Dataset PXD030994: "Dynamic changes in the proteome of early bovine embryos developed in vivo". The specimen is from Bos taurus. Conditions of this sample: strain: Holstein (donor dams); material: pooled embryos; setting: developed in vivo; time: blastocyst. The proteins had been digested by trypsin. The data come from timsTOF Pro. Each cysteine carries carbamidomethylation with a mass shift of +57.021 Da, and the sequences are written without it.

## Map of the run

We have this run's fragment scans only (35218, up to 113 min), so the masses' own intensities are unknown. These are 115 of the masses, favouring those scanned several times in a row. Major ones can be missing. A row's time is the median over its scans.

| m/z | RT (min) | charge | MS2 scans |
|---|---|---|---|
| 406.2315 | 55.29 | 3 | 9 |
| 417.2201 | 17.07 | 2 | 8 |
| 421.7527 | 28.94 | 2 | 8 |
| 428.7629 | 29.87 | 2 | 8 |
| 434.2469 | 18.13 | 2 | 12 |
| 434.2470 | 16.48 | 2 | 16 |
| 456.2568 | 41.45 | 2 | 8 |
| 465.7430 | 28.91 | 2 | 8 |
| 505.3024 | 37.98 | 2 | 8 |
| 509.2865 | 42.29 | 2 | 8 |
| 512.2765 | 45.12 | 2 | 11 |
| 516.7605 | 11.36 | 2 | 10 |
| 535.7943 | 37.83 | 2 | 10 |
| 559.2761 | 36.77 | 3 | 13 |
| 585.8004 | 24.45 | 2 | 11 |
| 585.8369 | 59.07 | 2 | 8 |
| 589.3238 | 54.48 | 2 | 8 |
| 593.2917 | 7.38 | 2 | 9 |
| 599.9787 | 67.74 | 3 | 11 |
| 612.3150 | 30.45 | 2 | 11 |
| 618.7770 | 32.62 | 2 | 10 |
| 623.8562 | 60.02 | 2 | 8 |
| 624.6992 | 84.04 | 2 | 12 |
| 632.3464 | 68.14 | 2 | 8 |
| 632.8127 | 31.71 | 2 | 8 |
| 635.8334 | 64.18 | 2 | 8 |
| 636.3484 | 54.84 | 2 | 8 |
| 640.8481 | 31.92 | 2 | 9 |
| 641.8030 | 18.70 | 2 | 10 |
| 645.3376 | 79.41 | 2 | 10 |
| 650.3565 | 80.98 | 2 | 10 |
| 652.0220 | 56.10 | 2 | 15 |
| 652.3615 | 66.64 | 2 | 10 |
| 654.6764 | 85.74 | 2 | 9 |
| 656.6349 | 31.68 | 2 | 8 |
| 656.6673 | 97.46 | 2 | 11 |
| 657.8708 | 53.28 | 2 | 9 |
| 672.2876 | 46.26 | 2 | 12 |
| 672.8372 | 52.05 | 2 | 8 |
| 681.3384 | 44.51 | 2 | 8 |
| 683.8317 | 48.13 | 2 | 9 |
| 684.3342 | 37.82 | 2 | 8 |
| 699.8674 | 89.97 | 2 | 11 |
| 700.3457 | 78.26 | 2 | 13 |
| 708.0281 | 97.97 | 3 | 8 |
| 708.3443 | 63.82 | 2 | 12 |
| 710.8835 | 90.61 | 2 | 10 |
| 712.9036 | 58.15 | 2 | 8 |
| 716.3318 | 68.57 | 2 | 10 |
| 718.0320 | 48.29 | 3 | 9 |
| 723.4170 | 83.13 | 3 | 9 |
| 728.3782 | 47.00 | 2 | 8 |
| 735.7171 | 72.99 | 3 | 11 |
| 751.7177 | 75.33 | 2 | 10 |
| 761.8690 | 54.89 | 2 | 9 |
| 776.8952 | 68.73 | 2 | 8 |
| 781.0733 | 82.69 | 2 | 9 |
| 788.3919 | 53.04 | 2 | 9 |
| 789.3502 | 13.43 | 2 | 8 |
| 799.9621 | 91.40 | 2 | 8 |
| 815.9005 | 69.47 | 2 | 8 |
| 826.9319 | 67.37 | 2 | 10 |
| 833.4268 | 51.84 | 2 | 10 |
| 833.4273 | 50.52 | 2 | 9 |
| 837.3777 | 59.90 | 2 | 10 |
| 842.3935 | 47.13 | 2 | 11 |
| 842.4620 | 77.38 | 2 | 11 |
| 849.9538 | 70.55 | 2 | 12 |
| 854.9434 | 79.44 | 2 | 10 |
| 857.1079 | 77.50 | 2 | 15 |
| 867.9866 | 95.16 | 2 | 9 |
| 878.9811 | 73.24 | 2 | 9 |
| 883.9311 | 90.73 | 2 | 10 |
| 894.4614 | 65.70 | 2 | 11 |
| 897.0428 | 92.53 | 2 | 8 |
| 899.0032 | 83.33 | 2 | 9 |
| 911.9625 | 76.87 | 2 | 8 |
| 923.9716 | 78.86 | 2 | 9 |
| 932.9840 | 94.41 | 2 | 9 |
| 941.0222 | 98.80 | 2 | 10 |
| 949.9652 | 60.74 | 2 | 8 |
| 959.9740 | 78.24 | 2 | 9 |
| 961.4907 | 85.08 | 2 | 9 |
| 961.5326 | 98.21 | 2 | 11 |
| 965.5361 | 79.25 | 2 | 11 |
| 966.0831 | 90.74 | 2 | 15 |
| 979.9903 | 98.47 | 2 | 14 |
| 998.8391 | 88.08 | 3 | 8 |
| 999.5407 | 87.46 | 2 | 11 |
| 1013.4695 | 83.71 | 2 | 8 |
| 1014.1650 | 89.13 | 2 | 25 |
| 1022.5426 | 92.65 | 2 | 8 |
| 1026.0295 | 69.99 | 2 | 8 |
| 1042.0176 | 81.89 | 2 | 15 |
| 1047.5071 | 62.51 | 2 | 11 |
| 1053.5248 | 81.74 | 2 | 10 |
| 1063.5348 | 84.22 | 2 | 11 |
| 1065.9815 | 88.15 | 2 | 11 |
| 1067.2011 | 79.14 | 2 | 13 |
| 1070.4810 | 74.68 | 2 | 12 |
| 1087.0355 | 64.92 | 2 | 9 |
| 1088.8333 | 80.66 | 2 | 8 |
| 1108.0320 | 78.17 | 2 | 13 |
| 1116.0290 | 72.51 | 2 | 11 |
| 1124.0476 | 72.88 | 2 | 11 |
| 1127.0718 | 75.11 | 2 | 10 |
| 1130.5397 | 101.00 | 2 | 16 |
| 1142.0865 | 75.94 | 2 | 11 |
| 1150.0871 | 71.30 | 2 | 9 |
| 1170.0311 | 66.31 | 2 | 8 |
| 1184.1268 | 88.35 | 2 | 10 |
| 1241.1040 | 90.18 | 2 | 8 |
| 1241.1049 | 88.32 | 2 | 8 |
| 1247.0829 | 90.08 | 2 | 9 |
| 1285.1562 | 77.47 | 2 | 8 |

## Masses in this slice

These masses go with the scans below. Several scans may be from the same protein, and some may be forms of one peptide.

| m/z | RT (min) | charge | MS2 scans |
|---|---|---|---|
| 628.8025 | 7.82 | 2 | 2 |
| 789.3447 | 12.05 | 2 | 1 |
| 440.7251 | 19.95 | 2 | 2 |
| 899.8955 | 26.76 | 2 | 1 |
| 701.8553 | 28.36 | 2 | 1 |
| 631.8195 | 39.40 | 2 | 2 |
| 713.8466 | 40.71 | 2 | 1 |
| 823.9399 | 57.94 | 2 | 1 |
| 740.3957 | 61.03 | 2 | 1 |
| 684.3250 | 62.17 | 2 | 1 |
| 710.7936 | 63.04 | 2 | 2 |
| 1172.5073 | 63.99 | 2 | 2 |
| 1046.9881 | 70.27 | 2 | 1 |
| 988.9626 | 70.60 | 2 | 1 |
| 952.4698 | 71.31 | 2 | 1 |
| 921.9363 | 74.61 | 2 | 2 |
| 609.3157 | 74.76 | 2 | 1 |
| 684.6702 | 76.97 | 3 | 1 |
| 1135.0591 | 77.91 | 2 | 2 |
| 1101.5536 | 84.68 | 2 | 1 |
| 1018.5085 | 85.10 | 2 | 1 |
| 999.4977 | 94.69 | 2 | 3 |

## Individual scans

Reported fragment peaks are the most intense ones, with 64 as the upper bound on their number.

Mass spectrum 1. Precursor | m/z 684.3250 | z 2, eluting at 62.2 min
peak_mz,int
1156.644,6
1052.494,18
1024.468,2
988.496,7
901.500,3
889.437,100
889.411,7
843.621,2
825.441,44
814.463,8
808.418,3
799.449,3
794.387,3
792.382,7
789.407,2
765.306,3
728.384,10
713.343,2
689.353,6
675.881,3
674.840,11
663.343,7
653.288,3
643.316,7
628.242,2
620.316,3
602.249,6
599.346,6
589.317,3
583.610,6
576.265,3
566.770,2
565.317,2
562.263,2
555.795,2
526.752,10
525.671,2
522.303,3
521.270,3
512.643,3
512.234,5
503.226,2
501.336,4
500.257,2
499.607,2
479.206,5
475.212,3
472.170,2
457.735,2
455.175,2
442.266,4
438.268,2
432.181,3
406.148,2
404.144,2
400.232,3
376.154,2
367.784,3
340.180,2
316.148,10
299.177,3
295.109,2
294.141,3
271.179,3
Putative peptide: SDIYPELM(+15.99)DLR - 0.90
Protein: Glycerophosphocholine phosphodiesterase GPCPD1 (GPCPD1, A0A3Q1N041)
Marked peaks: y2-NH3 at 271.179, b3 at 316.148, PEL internal at 340.180, b4 at 479.206, y8++ at 526.752, b5 at 576.265, y5-CH4SO at 599.346, y5 at 663.343, y6-CH4SO at 728.384, y6 at 792.382, y7-CH4SO at 825.441, y7 at 889.437, y8-CH4SO at 988.496, y8 at 1052.494

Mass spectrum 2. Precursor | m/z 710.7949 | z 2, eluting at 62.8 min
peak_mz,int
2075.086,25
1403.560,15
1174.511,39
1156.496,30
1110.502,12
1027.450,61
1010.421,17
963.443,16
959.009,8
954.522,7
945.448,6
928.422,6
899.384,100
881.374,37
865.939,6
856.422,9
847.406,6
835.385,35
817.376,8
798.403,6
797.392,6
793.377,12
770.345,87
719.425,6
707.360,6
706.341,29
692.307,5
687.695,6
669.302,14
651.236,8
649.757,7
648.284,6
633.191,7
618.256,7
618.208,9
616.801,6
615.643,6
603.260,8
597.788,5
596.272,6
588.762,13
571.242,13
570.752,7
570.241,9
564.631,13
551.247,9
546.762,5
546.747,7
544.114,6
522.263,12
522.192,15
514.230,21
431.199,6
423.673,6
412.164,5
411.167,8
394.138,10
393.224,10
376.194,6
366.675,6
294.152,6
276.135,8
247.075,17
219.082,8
Putative peptide: DMFQETM(+15.99)EAFR - 0.99
Protein: Myosin-9 (MYH9, F1MQ37)
Marked peaks: a2 at 219.082, b2 at 247.075, y3-NH3 at 376.194, y3 at 393.224, b3 at 394.138, y8++ at 514.230, b4 at 522.192, y4 at 522.263, b5 at 651.236, y5 at 669.302, y6 at 770.345, y7-CH4SO at 835.385, y7-H2O at 881.374, y7 at 899.384, y8-CH4SO at 963.443, y8-NH3 at 1010.421, y8 at 1027.450, y9-H2O at 1156.496, y9 at 1174.511

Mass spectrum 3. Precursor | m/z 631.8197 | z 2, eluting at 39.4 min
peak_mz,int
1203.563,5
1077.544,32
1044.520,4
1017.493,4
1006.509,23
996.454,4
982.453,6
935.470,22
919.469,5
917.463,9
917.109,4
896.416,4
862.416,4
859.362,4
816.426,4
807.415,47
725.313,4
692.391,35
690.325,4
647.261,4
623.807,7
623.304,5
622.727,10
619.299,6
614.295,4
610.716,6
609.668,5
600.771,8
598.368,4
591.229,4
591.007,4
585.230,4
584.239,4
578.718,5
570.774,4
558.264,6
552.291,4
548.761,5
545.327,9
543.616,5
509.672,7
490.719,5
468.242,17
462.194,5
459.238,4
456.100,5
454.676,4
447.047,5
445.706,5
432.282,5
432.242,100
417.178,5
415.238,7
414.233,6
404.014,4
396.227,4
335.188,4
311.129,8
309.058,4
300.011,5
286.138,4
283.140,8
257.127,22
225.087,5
Putative peptide: ANAAQDFLPTSK - 0.99
Protein: von Willebrand factor A domain-containing protein 7 (VWA7, Q0V8J4)
Marked peaks: b3 at 257.127, PTS internal at 286.138, b4-NH3 at 311.129, y3 at 335.188, y4-H2O at 414.233, y4 at 432.242, y8-H2O++ at 459.238, AQDF internal at 462.194, y8++ at 468.242, y5 at 545.327, p-NH3++ at 623.304, y6 at 692.391, y7 at 807.415, y8-H2O at 917.463, y8 at 935.470, y9 at 1006.509, y10 at 1077.544

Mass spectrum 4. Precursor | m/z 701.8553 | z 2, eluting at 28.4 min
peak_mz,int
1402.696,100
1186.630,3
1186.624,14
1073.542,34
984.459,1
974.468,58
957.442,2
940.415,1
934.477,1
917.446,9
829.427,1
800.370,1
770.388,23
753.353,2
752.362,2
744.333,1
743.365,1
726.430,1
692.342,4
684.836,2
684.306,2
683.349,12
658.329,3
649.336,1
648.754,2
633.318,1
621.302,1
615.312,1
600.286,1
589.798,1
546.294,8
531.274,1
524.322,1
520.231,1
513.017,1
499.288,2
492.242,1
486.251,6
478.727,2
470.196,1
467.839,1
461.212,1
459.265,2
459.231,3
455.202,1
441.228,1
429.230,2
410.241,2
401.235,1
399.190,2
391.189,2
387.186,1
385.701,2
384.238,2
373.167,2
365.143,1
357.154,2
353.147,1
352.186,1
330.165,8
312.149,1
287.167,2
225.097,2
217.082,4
Putative peptide: SEIVGFSHSGAVGR - 0.99
Protein: Plakophilin-2 (PKP2, A4IF71)
Marked peaks: b2 at 217.082, SH internal at 225.097, b3-H2O at 312.149, b3 at 330.165, y8++ at 385.701, a4 at 401.235, b4 at 429.230, y9++ at 459.231, y5 at 459.265, y10-H2O++ at 478.727, b5 at 486.251, b10-H2O++ at 492.242, y6 at 546.294, b6-H2O at 615.312, b6 at 633.318, y13-H2O++ at 649.336, y13++ at 658.329, y7 at 683.349, y8-H2O at 752.362, y8-NH3 at 753.353, y8 at 770.388, y9 at 917.446, y10-NH3 at 957.442, y10 at 974.468, y11 at 1073.542, y12 at 1186.630, p at 1402.696

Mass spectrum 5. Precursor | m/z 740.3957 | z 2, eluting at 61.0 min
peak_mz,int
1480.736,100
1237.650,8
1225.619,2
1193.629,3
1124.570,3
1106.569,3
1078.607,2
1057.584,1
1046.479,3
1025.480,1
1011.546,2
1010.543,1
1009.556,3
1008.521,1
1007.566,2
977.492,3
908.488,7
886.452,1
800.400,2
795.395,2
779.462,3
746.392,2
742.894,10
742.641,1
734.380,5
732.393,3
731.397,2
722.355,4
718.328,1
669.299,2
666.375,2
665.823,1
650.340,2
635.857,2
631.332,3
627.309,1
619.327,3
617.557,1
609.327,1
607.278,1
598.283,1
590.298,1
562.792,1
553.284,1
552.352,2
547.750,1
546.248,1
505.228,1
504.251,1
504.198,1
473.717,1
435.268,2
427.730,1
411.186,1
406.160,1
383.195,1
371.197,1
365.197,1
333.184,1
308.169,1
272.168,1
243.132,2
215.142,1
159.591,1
Putative peptide: ELLDTELDLYKK - 0.90
Protein: RNA-binding protein 26 (RBM26, A0A3Q1MNU7)
Marked peaks: a2 at 215.142, b2 at 243.132, y9++ at 562.792, y10++ at 619.327, y5 at 666.375, p-H2O++ at 731.397, y6 at 779.462, y7 at 908.488, y8 at 1009.556, y9-H2O at 1106.569, y9 at 1124.570, y10 at 1237.650
Apparently also in the isolation window: ARFEELNADLFR (2+, m/z 740.87): y3 at 435.268, b4 at 504.251, y8 at 977.492, b9 at 1046.479

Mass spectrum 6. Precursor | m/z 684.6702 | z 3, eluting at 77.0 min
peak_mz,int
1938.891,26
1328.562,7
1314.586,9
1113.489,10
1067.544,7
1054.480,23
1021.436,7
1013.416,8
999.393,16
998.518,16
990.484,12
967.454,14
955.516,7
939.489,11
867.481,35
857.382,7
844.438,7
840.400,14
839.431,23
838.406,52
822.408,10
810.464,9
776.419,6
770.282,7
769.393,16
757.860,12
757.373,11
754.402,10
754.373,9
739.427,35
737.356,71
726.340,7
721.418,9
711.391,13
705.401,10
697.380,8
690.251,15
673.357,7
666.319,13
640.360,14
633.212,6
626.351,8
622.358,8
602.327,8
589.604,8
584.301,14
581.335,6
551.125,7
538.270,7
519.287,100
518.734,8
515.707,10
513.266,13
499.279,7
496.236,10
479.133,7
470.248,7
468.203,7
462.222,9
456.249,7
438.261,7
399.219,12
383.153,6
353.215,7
Putative peptide: IIGLDQVAGMSETAM(+15.99)PGAFK - 0.99
Protein: Myosin-9 (MYH9, F1MQ37)
Marked peaks: IGLD internal at 399.219, y10-H2O++ at 518.734, y5 at 519.287, y6-CH4SO at 602.327, b6-H2O at 622.358, b6 at 640.360, y6 at 666.319, y7-CH4SO at 673.357, b7-H2O at 721.418, y7 at 737.356, b7 at 739.427, b8 at 810.464, y8 at 838.406, b9 at 867.481, y9 at 967.454, y10-CH4SO at 990.484, b10 at 998.518, y10 at 1054.480, b11-H2O at 1067.544, y19 at 1938.891

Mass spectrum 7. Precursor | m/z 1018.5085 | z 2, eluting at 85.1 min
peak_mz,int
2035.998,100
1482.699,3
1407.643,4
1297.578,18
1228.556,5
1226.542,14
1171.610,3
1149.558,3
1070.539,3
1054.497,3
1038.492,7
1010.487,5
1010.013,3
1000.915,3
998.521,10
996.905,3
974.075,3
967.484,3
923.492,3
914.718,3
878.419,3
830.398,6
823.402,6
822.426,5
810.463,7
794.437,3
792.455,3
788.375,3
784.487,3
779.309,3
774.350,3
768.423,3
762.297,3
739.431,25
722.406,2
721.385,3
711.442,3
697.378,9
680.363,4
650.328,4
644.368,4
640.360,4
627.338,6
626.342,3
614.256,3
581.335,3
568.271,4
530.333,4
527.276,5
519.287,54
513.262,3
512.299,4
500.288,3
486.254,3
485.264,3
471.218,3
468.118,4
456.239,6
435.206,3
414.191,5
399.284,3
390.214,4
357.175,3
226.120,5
Against scan 6, the neutral mass is about 15.99 Da lighter. The peaks in common include scan 6's b6, b7, b8, b10 and y5. Shifted by that mass: that scan's y6 to 650.328, y10 to 1038.492.
Putative peptide: IIGLDQVAGMSETAMPGAFK - 0.90
Protein: Myosin-9 (MYH9, F1MQ37)
Marked peaks: LDQ internal at 357.175, GLDQ internal at 414.191, LDQV internal at 456.239, b5 at 512.299, y5 at 519.287, b6 at 640.360, y6 at 650.328, b7-NH3 at 722.406, b7 at 739.431, b8-H2O at 792.455, b8 at 810.463, b10 at 998.521, y10 at 1038.492, y12 at 1226.542, y13 at 1297.578, p at 2035.998

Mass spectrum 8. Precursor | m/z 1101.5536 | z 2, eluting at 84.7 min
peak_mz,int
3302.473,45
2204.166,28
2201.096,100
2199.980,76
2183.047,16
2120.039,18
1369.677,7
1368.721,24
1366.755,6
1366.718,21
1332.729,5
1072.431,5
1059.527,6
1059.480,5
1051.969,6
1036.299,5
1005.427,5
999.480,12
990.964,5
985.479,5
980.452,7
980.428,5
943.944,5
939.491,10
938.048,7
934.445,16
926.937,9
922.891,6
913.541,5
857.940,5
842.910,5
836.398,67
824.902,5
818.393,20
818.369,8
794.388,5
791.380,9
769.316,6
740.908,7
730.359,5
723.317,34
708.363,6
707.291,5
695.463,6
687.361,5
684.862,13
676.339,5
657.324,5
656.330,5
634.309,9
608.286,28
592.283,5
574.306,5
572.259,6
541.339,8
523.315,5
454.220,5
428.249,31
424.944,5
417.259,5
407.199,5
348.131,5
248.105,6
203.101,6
Putative peptide: TTYLEDLPPLPEYELPPSK - 0.90
Protein: G-rich sequence factor 1 (GRSF1, A0AAF6DM24)
Marked peaks: b2 at 203.101, y4 at 428.249, y5-H2O at 523.315, y5 at 541.339, b5 at 608.286, b6 at 723.317, b7-H2O at 818.393, b7 at 836.398, y9 at 1059.527, y12 at 1366.718, b12 at 1369.677

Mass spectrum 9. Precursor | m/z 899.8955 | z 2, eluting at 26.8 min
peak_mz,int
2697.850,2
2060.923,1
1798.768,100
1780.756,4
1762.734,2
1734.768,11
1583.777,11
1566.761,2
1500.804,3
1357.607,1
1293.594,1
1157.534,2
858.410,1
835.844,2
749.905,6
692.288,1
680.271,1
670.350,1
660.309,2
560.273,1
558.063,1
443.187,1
Putative peptide: KM(+15.99)DDSVGCLETAEEAK - 0.60; alternatively something unlisted - 0.40
Protein: Myosin-9 (MYH9, F1MQ37), if the peptide is right
Marked peaks: b6 at 692.288, y15++ at 835.844, y12 at 1293.594

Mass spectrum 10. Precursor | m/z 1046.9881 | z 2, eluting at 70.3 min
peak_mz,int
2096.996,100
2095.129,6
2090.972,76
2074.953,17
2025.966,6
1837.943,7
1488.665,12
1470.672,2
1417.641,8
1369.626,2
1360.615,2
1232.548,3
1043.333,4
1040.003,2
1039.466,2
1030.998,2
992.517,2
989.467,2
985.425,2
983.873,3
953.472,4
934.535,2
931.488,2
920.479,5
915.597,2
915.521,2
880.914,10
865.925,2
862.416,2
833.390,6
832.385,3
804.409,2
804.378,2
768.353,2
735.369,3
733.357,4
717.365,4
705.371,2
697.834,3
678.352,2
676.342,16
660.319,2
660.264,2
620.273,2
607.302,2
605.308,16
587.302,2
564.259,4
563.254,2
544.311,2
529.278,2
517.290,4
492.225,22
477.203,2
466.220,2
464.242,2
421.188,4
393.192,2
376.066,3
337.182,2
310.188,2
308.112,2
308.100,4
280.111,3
Putative peptide: CFLAIAGQDGEVDAEELQK - 0.99
Protein: Grancalcin (GCA, F1N7I6)
Marked peaks: a2 at 280.111, b2 at 308.112, a3 at 393.192, b3 at 421.188, b4 at 492.225, y4 at 517.290, b5-H2O at 587.302, b5 at 605.308, b6 at 676.342, a7 at 705.371, y6 at 717.365, b7 at 733.357, y7 at 832.385, y8 at 931.488, y11 at 1232.548, y12 at 1360.615, y13 at 1417.641, y14-H2O at 1470.672, y14 at 1488.665

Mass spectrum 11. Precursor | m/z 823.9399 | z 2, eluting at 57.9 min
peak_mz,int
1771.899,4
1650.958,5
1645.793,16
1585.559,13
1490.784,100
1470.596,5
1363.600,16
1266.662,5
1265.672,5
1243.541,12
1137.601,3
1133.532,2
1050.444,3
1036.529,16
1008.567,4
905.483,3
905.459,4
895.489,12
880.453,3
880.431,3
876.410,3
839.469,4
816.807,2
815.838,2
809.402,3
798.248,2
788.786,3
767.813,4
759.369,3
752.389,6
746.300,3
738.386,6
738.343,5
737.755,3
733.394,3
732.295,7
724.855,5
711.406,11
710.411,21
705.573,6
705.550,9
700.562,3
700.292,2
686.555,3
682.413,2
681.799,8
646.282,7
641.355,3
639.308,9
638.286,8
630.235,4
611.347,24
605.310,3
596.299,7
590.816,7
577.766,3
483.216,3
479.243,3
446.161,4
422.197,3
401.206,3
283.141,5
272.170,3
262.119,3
Putative peptide: GVPQGAELGQVPLEPR - 0.99
Protein: von Willebrand factor A domain-containing protein 7 (VWA7, Q0V8J4)
Marked peaks: y2 at 272.170, y3 at 401.206, b5-NH3 at 422.197, PQGAE internal at 483.216, PQGAEL internal at 596.299, y5 at 611.347, b7 at 639.308, y6 at 710.411, b8 at 752.389, b9 at 809.402, y8 at 895.489, y9 at 1008.567, b11 at 1036.529, y10 at 1137.601, y12 at 1265.672, y14 at 1490.784

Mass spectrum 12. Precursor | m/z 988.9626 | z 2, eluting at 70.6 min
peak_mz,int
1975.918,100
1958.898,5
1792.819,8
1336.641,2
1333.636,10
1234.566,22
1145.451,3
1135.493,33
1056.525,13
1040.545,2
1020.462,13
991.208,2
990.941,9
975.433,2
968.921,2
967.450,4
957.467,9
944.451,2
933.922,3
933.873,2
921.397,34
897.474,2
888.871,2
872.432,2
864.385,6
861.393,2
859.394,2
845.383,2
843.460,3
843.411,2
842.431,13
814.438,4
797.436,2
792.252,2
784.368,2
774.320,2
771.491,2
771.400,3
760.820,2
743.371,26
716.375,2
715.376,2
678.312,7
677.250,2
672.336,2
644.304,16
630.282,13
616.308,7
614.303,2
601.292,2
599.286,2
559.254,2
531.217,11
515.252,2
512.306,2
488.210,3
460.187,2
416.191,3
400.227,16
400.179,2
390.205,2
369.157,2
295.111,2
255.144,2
Putative peptide: LAACDIVVDVGGEYDPQR - 0.99
Protein: MYG1 exonuclease (MYG1, Q58DG1)
Marked peaks: y3 at 400.227, b4 at 416.191, CDIV internal at 488.210, y4 at 515.252, b5 at 531.217, y10-H2O++ at 559.254, a6 at 616.308, b6 at 644.304, y5 at 678.312, a7 at 715.376, b7 at 743.371, a8 at 814.438, b8 at 842.431, y15++ at 861.393, y7 at 864.385, y8 at 921.397, b9 at 957.467, y9 at 1020.462, b10 at 1056.525, y10 at 1135.493, y11 at 1234.566, y12 at 1333.636, y16 at 1792.819

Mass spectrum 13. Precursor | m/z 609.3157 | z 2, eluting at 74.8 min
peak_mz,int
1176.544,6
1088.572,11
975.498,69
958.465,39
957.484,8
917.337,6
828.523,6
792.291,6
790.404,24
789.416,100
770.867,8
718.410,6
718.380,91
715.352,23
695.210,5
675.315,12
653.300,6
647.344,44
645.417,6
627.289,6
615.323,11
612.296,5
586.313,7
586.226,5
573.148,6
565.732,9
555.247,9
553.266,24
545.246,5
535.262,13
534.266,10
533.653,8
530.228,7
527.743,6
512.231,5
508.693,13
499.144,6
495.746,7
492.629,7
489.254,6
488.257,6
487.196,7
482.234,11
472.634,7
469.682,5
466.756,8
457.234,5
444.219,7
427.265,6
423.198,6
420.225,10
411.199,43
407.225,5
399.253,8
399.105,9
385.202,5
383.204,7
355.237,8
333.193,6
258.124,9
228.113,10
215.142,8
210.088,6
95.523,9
Putative peptide: ELWAALNSWK - 0.99
Protein: Grancalcin (GCA, F1N7I6)
Marked peaks: a2 at 215.142, WA internal at 258.124, y2 at 333.193, b3-H2O at 411.199, y3 at 420.225, b4-H2O at 482.234, y8++ at 488.257, y4 at 534.266, b5-H2O at 553.266, y5 at 647.344, y6 at 718.380, y7 at 789.416, y8-H2O at 957.484, y8-NH3 at 958.465, y8 at 975.498, y9 at 1088.572

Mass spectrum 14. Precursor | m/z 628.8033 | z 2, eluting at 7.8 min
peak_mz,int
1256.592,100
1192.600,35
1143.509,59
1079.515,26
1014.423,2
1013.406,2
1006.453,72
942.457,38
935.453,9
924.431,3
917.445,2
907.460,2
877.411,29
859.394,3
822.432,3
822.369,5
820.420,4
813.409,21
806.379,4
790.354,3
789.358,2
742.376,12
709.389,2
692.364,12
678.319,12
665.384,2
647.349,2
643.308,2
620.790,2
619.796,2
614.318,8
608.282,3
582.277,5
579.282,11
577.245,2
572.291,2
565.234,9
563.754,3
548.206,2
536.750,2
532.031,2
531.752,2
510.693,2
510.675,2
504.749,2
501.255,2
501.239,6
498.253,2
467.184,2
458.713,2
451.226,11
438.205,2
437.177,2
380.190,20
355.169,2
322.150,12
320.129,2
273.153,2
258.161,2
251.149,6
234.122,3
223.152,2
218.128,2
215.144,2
Putative peptide: IHEAQIQDM(+15.99)R - 0.99
Protein: Myosin-9 (MYH9, F1MQ37)
Marked peaks: a2 at 223.152, b2 at 251.149, y2 at 322.150, b3 at 380.190, y3 at 437.177, b4 at 451.226, y4-CH4SO at 501.239, y4-NH3 at 548.206, y4 at 565.234, b5 at 579.282, y5-CH4SO at 614.318, p-H2O++ at 619.796, y5 at 678.319, b6 at 692.364, y6-CH4SO at 742.376, y6-NH3 at 789.358, y6 at 806.379, y7-CH4SO at 813.409, b7 at 820.420, y7-H2O at 859.394, y7 at 877.411, a8 at 907.460, b8-H2O at 917.445, b8 at 935.453, y8-CH4SO at 942.457, y8 at 1006.453, y9-CH4SO at 1079.515, y9 at 1143.509, p at 1256.592

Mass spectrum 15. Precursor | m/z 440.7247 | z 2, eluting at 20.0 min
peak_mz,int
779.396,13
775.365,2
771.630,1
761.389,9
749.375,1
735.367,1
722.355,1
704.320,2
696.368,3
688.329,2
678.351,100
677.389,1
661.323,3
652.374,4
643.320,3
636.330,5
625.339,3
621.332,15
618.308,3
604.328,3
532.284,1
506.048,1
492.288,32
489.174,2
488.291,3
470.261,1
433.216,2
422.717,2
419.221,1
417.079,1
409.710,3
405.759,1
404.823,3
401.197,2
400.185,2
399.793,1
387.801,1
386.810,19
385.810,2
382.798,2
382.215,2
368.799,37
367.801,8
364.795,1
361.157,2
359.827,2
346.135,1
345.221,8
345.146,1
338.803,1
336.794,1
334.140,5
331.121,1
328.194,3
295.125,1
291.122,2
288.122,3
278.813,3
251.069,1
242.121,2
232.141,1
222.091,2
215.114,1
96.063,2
Putative peptide: TTGEFLGR - 0.99
Protein: Sodium/potassium-transporting ATPase subunit beta-3 (ATP1B3, Q3T0C6)
Marked peaks: y2-NH3 at 215.114, y2 at 232.141, y3-NH3 at 328.194, GEF internal at 334.140, y3 at 345.221, y4 at 492.288, y5 at 621.332, y6-NH3 at 661.323, y6 at 678.351, b7-H2O at 688.329, y7-H2O at 761.389, y7 at 779.396

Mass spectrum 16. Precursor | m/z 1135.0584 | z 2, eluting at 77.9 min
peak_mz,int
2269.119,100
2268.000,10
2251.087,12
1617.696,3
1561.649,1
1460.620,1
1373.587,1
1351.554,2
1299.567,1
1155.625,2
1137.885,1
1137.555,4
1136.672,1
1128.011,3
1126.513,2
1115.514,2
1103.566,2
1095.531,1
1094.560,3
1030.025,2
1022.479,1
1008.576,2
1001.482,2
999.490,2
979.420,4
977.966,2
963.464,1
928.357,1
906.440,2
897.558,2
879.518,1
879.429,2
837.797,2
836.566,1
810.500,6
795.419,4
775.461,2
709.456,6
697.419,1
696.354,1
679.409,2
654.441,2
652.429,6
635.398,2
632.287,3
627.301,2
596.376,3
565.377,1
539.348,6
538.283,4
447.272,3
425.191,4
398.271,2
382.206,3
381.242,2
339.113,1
Putative peptide: LLAQLLGTSEEDGM(+15.99)VGTLYDK - 0.90
Protein: MYG1 exonuclease (MYG1, Q58DG1)
Marked peaks: y4 at 538.283, b5 at 539.348, b6-NH3 at 635.398, b6 at 652.429, y6 at 696.354, b7 at 709.456, y7 at 795.419, b8 at 810.500, b9-H2O at 879.518, y18-NH3++ at 977.966, y9 at 999.490, b10-H2O at 1008.576, b11 at 1155.625, y15 at 1617.696, p at 2269.119

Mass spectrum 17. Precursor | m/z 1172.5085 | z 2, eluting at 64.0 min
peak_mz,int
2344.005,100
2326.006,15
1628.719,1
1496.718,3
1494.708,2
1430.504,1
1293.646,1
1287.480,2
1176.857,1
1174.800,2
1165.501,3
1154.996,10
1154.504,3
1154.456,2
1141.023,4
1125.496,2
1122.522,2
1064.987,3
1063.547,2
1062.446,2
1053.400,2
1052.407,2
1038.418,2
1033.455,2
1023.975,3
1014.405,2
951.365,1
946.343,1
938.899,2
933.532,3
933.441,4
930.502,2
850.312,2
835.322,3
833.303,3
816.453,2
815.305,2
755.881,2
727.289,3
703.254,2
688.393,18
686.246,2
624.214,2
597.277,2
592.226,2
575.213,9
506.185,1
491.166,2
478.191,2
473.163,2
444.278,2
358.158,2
Putative peptide: ESM(+15.99)VEEENSFSENQPFPSLK - 0.90
Protein: Glycerophosphocholine phosphodiesterase GPCPD1 (GPCPD1, A0A3Q1N041)
Marked peaks: y4 at 444.278, b5 at 592.226, y6 at 688.393, b6-H2O at 703.254, y7 at 816.453, b7 at 850.312, y8 at 930.502, b8-H2O at 946.343, y11 at 1293.646, y13 at 1494.708, p at 2344.005

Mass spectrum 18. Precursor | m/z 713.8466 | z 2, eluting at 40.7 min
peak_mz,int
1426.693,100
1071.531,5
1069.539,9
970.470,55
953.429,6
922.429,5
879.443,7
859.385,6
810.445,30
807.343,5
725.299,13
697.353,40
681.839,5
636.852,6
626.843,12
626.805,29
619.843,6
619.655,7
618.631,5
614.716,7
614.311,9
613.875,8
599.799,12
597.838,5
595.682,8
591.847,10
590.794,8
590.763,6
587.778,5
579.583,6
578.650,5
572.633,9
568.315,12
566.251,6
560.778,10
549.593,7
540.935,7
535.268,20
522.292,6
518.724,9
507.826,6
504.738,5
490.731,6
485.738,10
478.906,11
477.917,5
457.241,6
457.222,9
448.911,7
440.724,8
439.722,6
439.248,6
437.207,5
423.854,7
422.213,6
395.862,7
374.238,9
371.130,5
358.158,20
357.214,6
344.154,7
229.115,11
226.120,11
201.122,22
Putative peptide: DLEVCLEGHQVK - 0.99
Protein: PPFIA binding protein 2 (PPFIBP2, F1N311)
Marked peaks: a2 at 201.122, b2 at 229.115, y3-NH3 at 357.214, b3 at 358.158, y3 at 374.238, GHQV internal at 422.213, b4 at 457.222, y8++ at 485.738, y9++ at 535.268, y5 at 568.315, y10-H2O++ at 590.794, y10++ at 599.799, y6 at 697.353, y7 at 810.445, b7 at 859.385, y8-NH3 at 953.429, y8 at 970.470, y9 at 1069.539, p at 1426.693

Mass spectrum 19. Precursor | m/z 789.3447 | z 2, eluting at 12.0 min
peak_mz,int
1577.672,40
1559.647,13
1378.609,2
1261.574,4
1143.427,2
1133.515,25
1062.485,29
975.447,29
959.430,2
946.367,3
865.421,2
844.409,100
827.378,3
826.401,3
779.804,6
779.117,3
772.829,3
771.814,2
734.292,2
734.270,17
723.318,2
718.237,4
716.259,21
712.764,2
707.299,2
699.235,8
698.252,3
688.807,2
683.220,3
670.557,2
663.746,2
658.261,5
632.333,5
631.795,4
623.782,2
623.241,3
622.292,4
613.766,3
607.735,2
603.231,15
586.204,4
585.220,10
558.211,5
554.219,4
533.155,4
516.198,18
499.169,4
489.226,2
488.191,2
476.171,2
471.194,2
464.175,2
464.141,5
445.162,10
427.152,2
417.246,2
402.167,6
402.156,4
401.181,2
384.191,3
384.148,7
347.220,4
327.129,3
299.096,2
Putative peptide: NSDQASMPDNTAAQK - 0.99
Protein: Myosin-9 (MYH9, F1MQ37)
Marked peaks: b3-H2O at 299.096, PDN internal at 327.129, SDQA internal at 402.156, y4 at 417.246, b4-H2O at 427.152, b4 at 445.162, b5-NH3 at 499.169, b5 at 516.198, b6-H2O at 585.220, b6-NH3 at 586.204, b6 at 603.231, y12-H2O++ at 622.292, y6 at 632.333, y13++ at 688.807, b7-H2O at 716.259, y14-H2O++ at 723.318, b7 at 734.270, y8-H2O at 826.401, y8-NH3 at 827.378, y8 at 844.409, y9 at 975.447, y10 at 1062.485, y11 at 1133.515, b11-H2O at 1143.427, y12 at 1261.574, p at 1577.672

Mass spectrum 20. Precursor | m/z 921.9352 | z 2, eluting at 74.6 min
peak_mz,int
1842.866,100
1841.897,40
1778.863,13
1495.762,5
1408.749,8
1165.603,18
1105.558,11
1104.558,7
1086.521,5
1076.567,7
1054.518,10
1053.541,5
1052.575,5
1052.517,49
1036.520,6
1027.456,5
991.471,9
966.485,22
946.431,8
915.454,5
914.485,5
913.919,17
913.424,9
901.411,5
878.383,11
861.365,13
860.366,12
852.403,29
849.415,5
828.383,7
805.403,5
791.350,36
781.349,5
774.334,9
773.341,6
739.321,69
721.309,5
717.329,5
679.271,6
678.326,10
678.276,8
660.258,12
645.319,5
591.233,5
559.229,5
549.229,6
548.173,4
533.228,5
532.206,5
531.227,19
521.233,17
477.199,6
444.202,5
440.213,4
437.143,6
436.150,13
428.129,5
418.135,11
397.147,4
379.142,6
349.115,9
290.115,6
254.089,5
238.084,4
Putative peptide: M(+15.99)SNSLEISLISDNEFK - 0.99
Protein: Glycerophosphocholine phosphodiesterase GPCPD1 (GPCPD1, A0A3Q1N041)
Marked peaks: b3 at 349.115, b4-H2O at 418.135, b4 at 436.150, NSLE internal at 444.202, a5 at 521.233, b5-H2O at 531.227, b5-NH3 at 532.206, b5 at 549.229, b6-H2O at 660.258, b6 at 678.276, y6-H2O at 721.309, y6 at 739.321, b7-H2O at 773.341, b7-NH3 at 774.334, b7 at 791.350, y7 at 852.403, b8-H2O at 860.366, b8-NH3 at 861.365, b8 at 878.383, p-NH3++ at 913.424, p-NH3++ isotope at 913.919, b9 at 991.471, y9 at 1052.517, b10 at 1104.558, y10 at 1165.603, p at 1842.866

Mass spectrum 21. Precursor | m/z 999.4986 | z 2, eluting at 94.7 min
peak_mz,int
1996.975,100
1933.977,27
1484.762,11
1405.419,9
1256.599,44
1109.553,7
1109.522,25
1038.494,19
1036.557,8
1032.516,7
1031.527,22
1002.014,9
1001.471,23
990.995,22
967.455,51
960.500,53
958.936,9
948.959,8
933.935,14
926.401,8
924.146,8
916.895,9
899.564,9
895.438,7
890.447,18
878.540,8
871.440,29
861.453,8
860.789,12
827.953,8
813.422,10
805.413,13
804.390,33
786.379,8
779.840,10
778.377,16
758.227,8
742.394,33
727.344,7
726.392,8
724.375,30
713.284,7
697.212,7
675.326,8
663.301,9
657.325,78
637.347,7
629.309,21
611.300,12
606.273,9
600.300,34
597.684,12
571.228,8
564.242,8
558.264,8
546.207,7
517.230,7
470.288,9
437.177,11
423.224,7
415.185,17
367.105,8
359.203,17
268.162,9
Putative peptide: TLLADDLFAAYFGPGSPSR - 0.99
Protein: von Willebrand factor A domain-containing protein 7 (VWA7, Q0V8J4)
Marked peaks: y3 at 359.203, y6 at 600.300, b6-H2O at 611.300, b6 at 629.309, y7 at 657.325, b7-H2O at 724.375, b7 at 742.394, y8-H2O at 786.379, y8 at 804.390, b8-H2O at 871.440, y18++ at 948.959, b9 at 960.500, y9 at 967.455, p-NH3++ at 990.995, b10 at 1031.527, y10 at 1038.494, y11 at 1109.553, y12 at 1256.599

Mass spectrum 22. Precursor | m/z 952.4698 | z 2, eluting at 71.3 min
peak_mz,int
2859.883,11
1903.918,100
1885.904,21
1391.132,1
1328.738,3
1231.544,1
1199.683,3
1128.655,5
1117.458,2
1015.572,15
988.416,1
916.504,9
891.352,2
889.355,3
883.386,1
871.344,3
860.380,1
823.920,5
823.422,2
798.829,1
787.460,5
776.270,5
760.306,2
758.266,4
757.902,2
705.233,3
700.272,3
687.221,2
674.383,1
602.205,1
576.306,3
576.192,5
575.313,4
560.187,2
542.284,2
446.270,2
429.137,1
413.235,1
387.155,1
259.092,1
Putative peptide: EEMGEEAIVELVENGKK - 0.90
Protein: Myosin-9 (MYH9, F1MQ37)
Marked peaks: b2 at 259.092, EAIV internal at 413.235, b4-H2O at 429.137, y4 at 446.270, y5 at 575.313, b5 at 576.192, y6 at 674.383, b6-H2O at 687.221, b6 at 705.233, y14++ at 757.902, b7-H2O at 758.266, b7 at 776.270, y7 at 787.460, y15++ at 823.422, b8-H2O at 871.344, b8 at 889.355, y8 at 916.504, b9 at 988.416, y9 at 1015.572, b10 at 1117.458, y10 at 1128.655, y11 at 1199.683, y12 at 1328.738, p at 1903.918

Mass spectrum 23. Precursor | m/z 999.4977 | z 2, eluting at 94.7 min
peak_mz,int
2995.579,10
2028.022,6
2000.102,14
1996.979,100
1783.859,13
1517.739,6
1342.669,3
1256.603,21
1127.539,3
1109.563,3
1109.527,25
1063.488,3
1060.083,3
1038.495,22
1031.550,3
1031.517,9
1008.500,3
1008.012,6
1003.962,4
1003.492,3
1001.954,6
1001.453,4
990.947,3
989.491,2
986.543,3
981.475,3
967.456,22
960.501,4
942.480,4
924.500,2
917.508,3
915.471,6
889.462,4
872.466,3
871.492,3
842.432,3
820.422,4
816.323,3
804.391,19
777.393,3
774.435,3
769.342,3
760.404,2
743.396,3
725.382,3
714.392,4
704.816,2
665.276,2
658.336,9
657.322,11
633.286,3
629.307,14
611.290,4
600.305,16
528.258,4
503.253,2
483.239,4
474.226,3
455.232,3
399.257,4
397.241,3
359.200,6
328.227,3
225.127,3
Same precursor as scan 21 and at about the same time. Shared peaks include that scan's b10, y3, y6, y7, y8, y9, y10 and y12.
Putative peptide: TLLADDLFAAYFGPGSPSR - 0.99
Protein: von Willebrand factor A domain-containing protein 7 (VWA7, Q0V8J4)
Marked peaks: b3 at 328.227, y3 at 359.200, b4 at 399.257, y5 at 503.253, y6 at 600.305, b6-H2O at 611.290, b6 at 629.307, y7 at 657.322, y8 at 804.391, b8 at 889.462, b9-H2O at 942.480, b9 at 960.501, y9 at 967.456, b10 at 1031.550, y10 at 1038.495, y11 at 1109.527, y12 at 1256.603, y17 at 1783.859

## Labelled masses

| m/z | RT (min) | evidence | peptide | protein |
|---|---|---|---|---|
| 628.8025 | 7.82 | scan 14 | IHEAQIQDM(+15.99)R | MYH9 |
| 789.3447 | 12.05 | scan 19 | NSDQASMPDNTAAQK | MYH9 |
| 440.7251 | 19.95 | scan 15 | TTGEFLGR | ATP1B3 |
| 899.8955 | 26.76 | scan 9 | KM(+15.99)DDSVGCLETAEEAK (uncertain) | MYH9, if the peptide is right |
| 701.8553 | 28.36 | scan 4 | SEIVGFSHSGAVGR | PKP2 |
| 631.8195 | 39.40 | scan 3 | ANAAQDFLPTSK | VWA7 |
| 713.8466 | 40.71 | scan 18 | DLEVCLEGHQVK | PPFIBP2 |
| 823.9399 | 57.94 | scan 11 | GVPQGAELGQVPLEPR | VWA7 |
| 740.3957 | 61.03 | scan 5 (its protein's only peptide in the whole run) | ELLDTELDLYKK | RBM26 (rests on one peptide) |
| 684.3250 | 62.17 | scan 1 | SDIYPELM(+15.99)DLR | GPCPD1 |
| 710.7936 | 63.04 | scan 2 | DMFQETM(+15.99)EAFR | MYH9 |
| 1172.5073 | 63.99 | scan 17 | ESM(+15.99)VEEENSFSENQPFPSLK | GPCPD1 |
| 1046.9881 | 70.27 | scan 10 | CFLAIAGQDGEVDAEELQK | GCA |
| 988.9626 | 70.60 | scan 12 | LAACDIVVDVGGEYDPQR | MYG1 |
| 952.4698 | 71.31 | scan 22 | EEMGEEAIVELVENGKK | MYH9 |
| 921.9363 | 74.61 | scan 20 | M(+15.99)SNSLEISLISDNEFK | GPCPD1 |
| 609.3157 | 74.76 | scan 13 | ELWAALNSWK | GCA |
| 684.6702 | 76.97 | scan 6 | IIGLDQVAGMSETAM(+15.99)PGAFK | MYH9 |
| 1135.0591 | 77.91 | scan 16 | LLAQLLGTSEEDGM(+15.99)VGTLYDK | MYG1 |
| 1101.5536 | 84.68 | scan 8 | TTYLEDLPPLPEYELPPSK | GRSF1 |
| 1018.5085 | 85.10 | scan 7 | IIGLDQVAGMSETAMPGAFK | MYH9 |
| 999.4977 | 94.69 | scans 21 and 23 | TLLADDLFAAYFGPGSPSR | VWA7 |

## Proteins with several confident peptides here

- Scans 1, 17 and 20: 3 peptides of Glycerophosphocholine phosphodiesterase GPCPD1 (GPCPD1, A0A3Q1N041). These scans cover residues 182-197, 423-442 and 529-539 of its 672 residues.
- Scans 2, 6, 7, 14, 19 and 22: 5 peptides of Myosin-9 (MYH9, F1MQ37). These scans cover residues 48-64, 317-327, 359-373, 618-637 and 1182-1191 of its 1965 residues. Scan 9 may belong here too.
- Scans 3, 11, 21 and 23: 3 peptides of von Willebrand factor A domain-containing protein 7 (VWA7, Q0V8J4). These scans cover residues 81-99, 111-122 and 661-676 of its 891 residues.
- Scans 10 and 13: 2 peptides of Grancalcin (GCA, F1N7I6). These scans cover residues 41-59 and 100-109 of its 201 residues.
- Scans 12 and 16: 2 peptides of MYG1 exonuclease (MYG1, Q58DG1). These scans cover residues 85-102 and 143-163 of its 381 residues.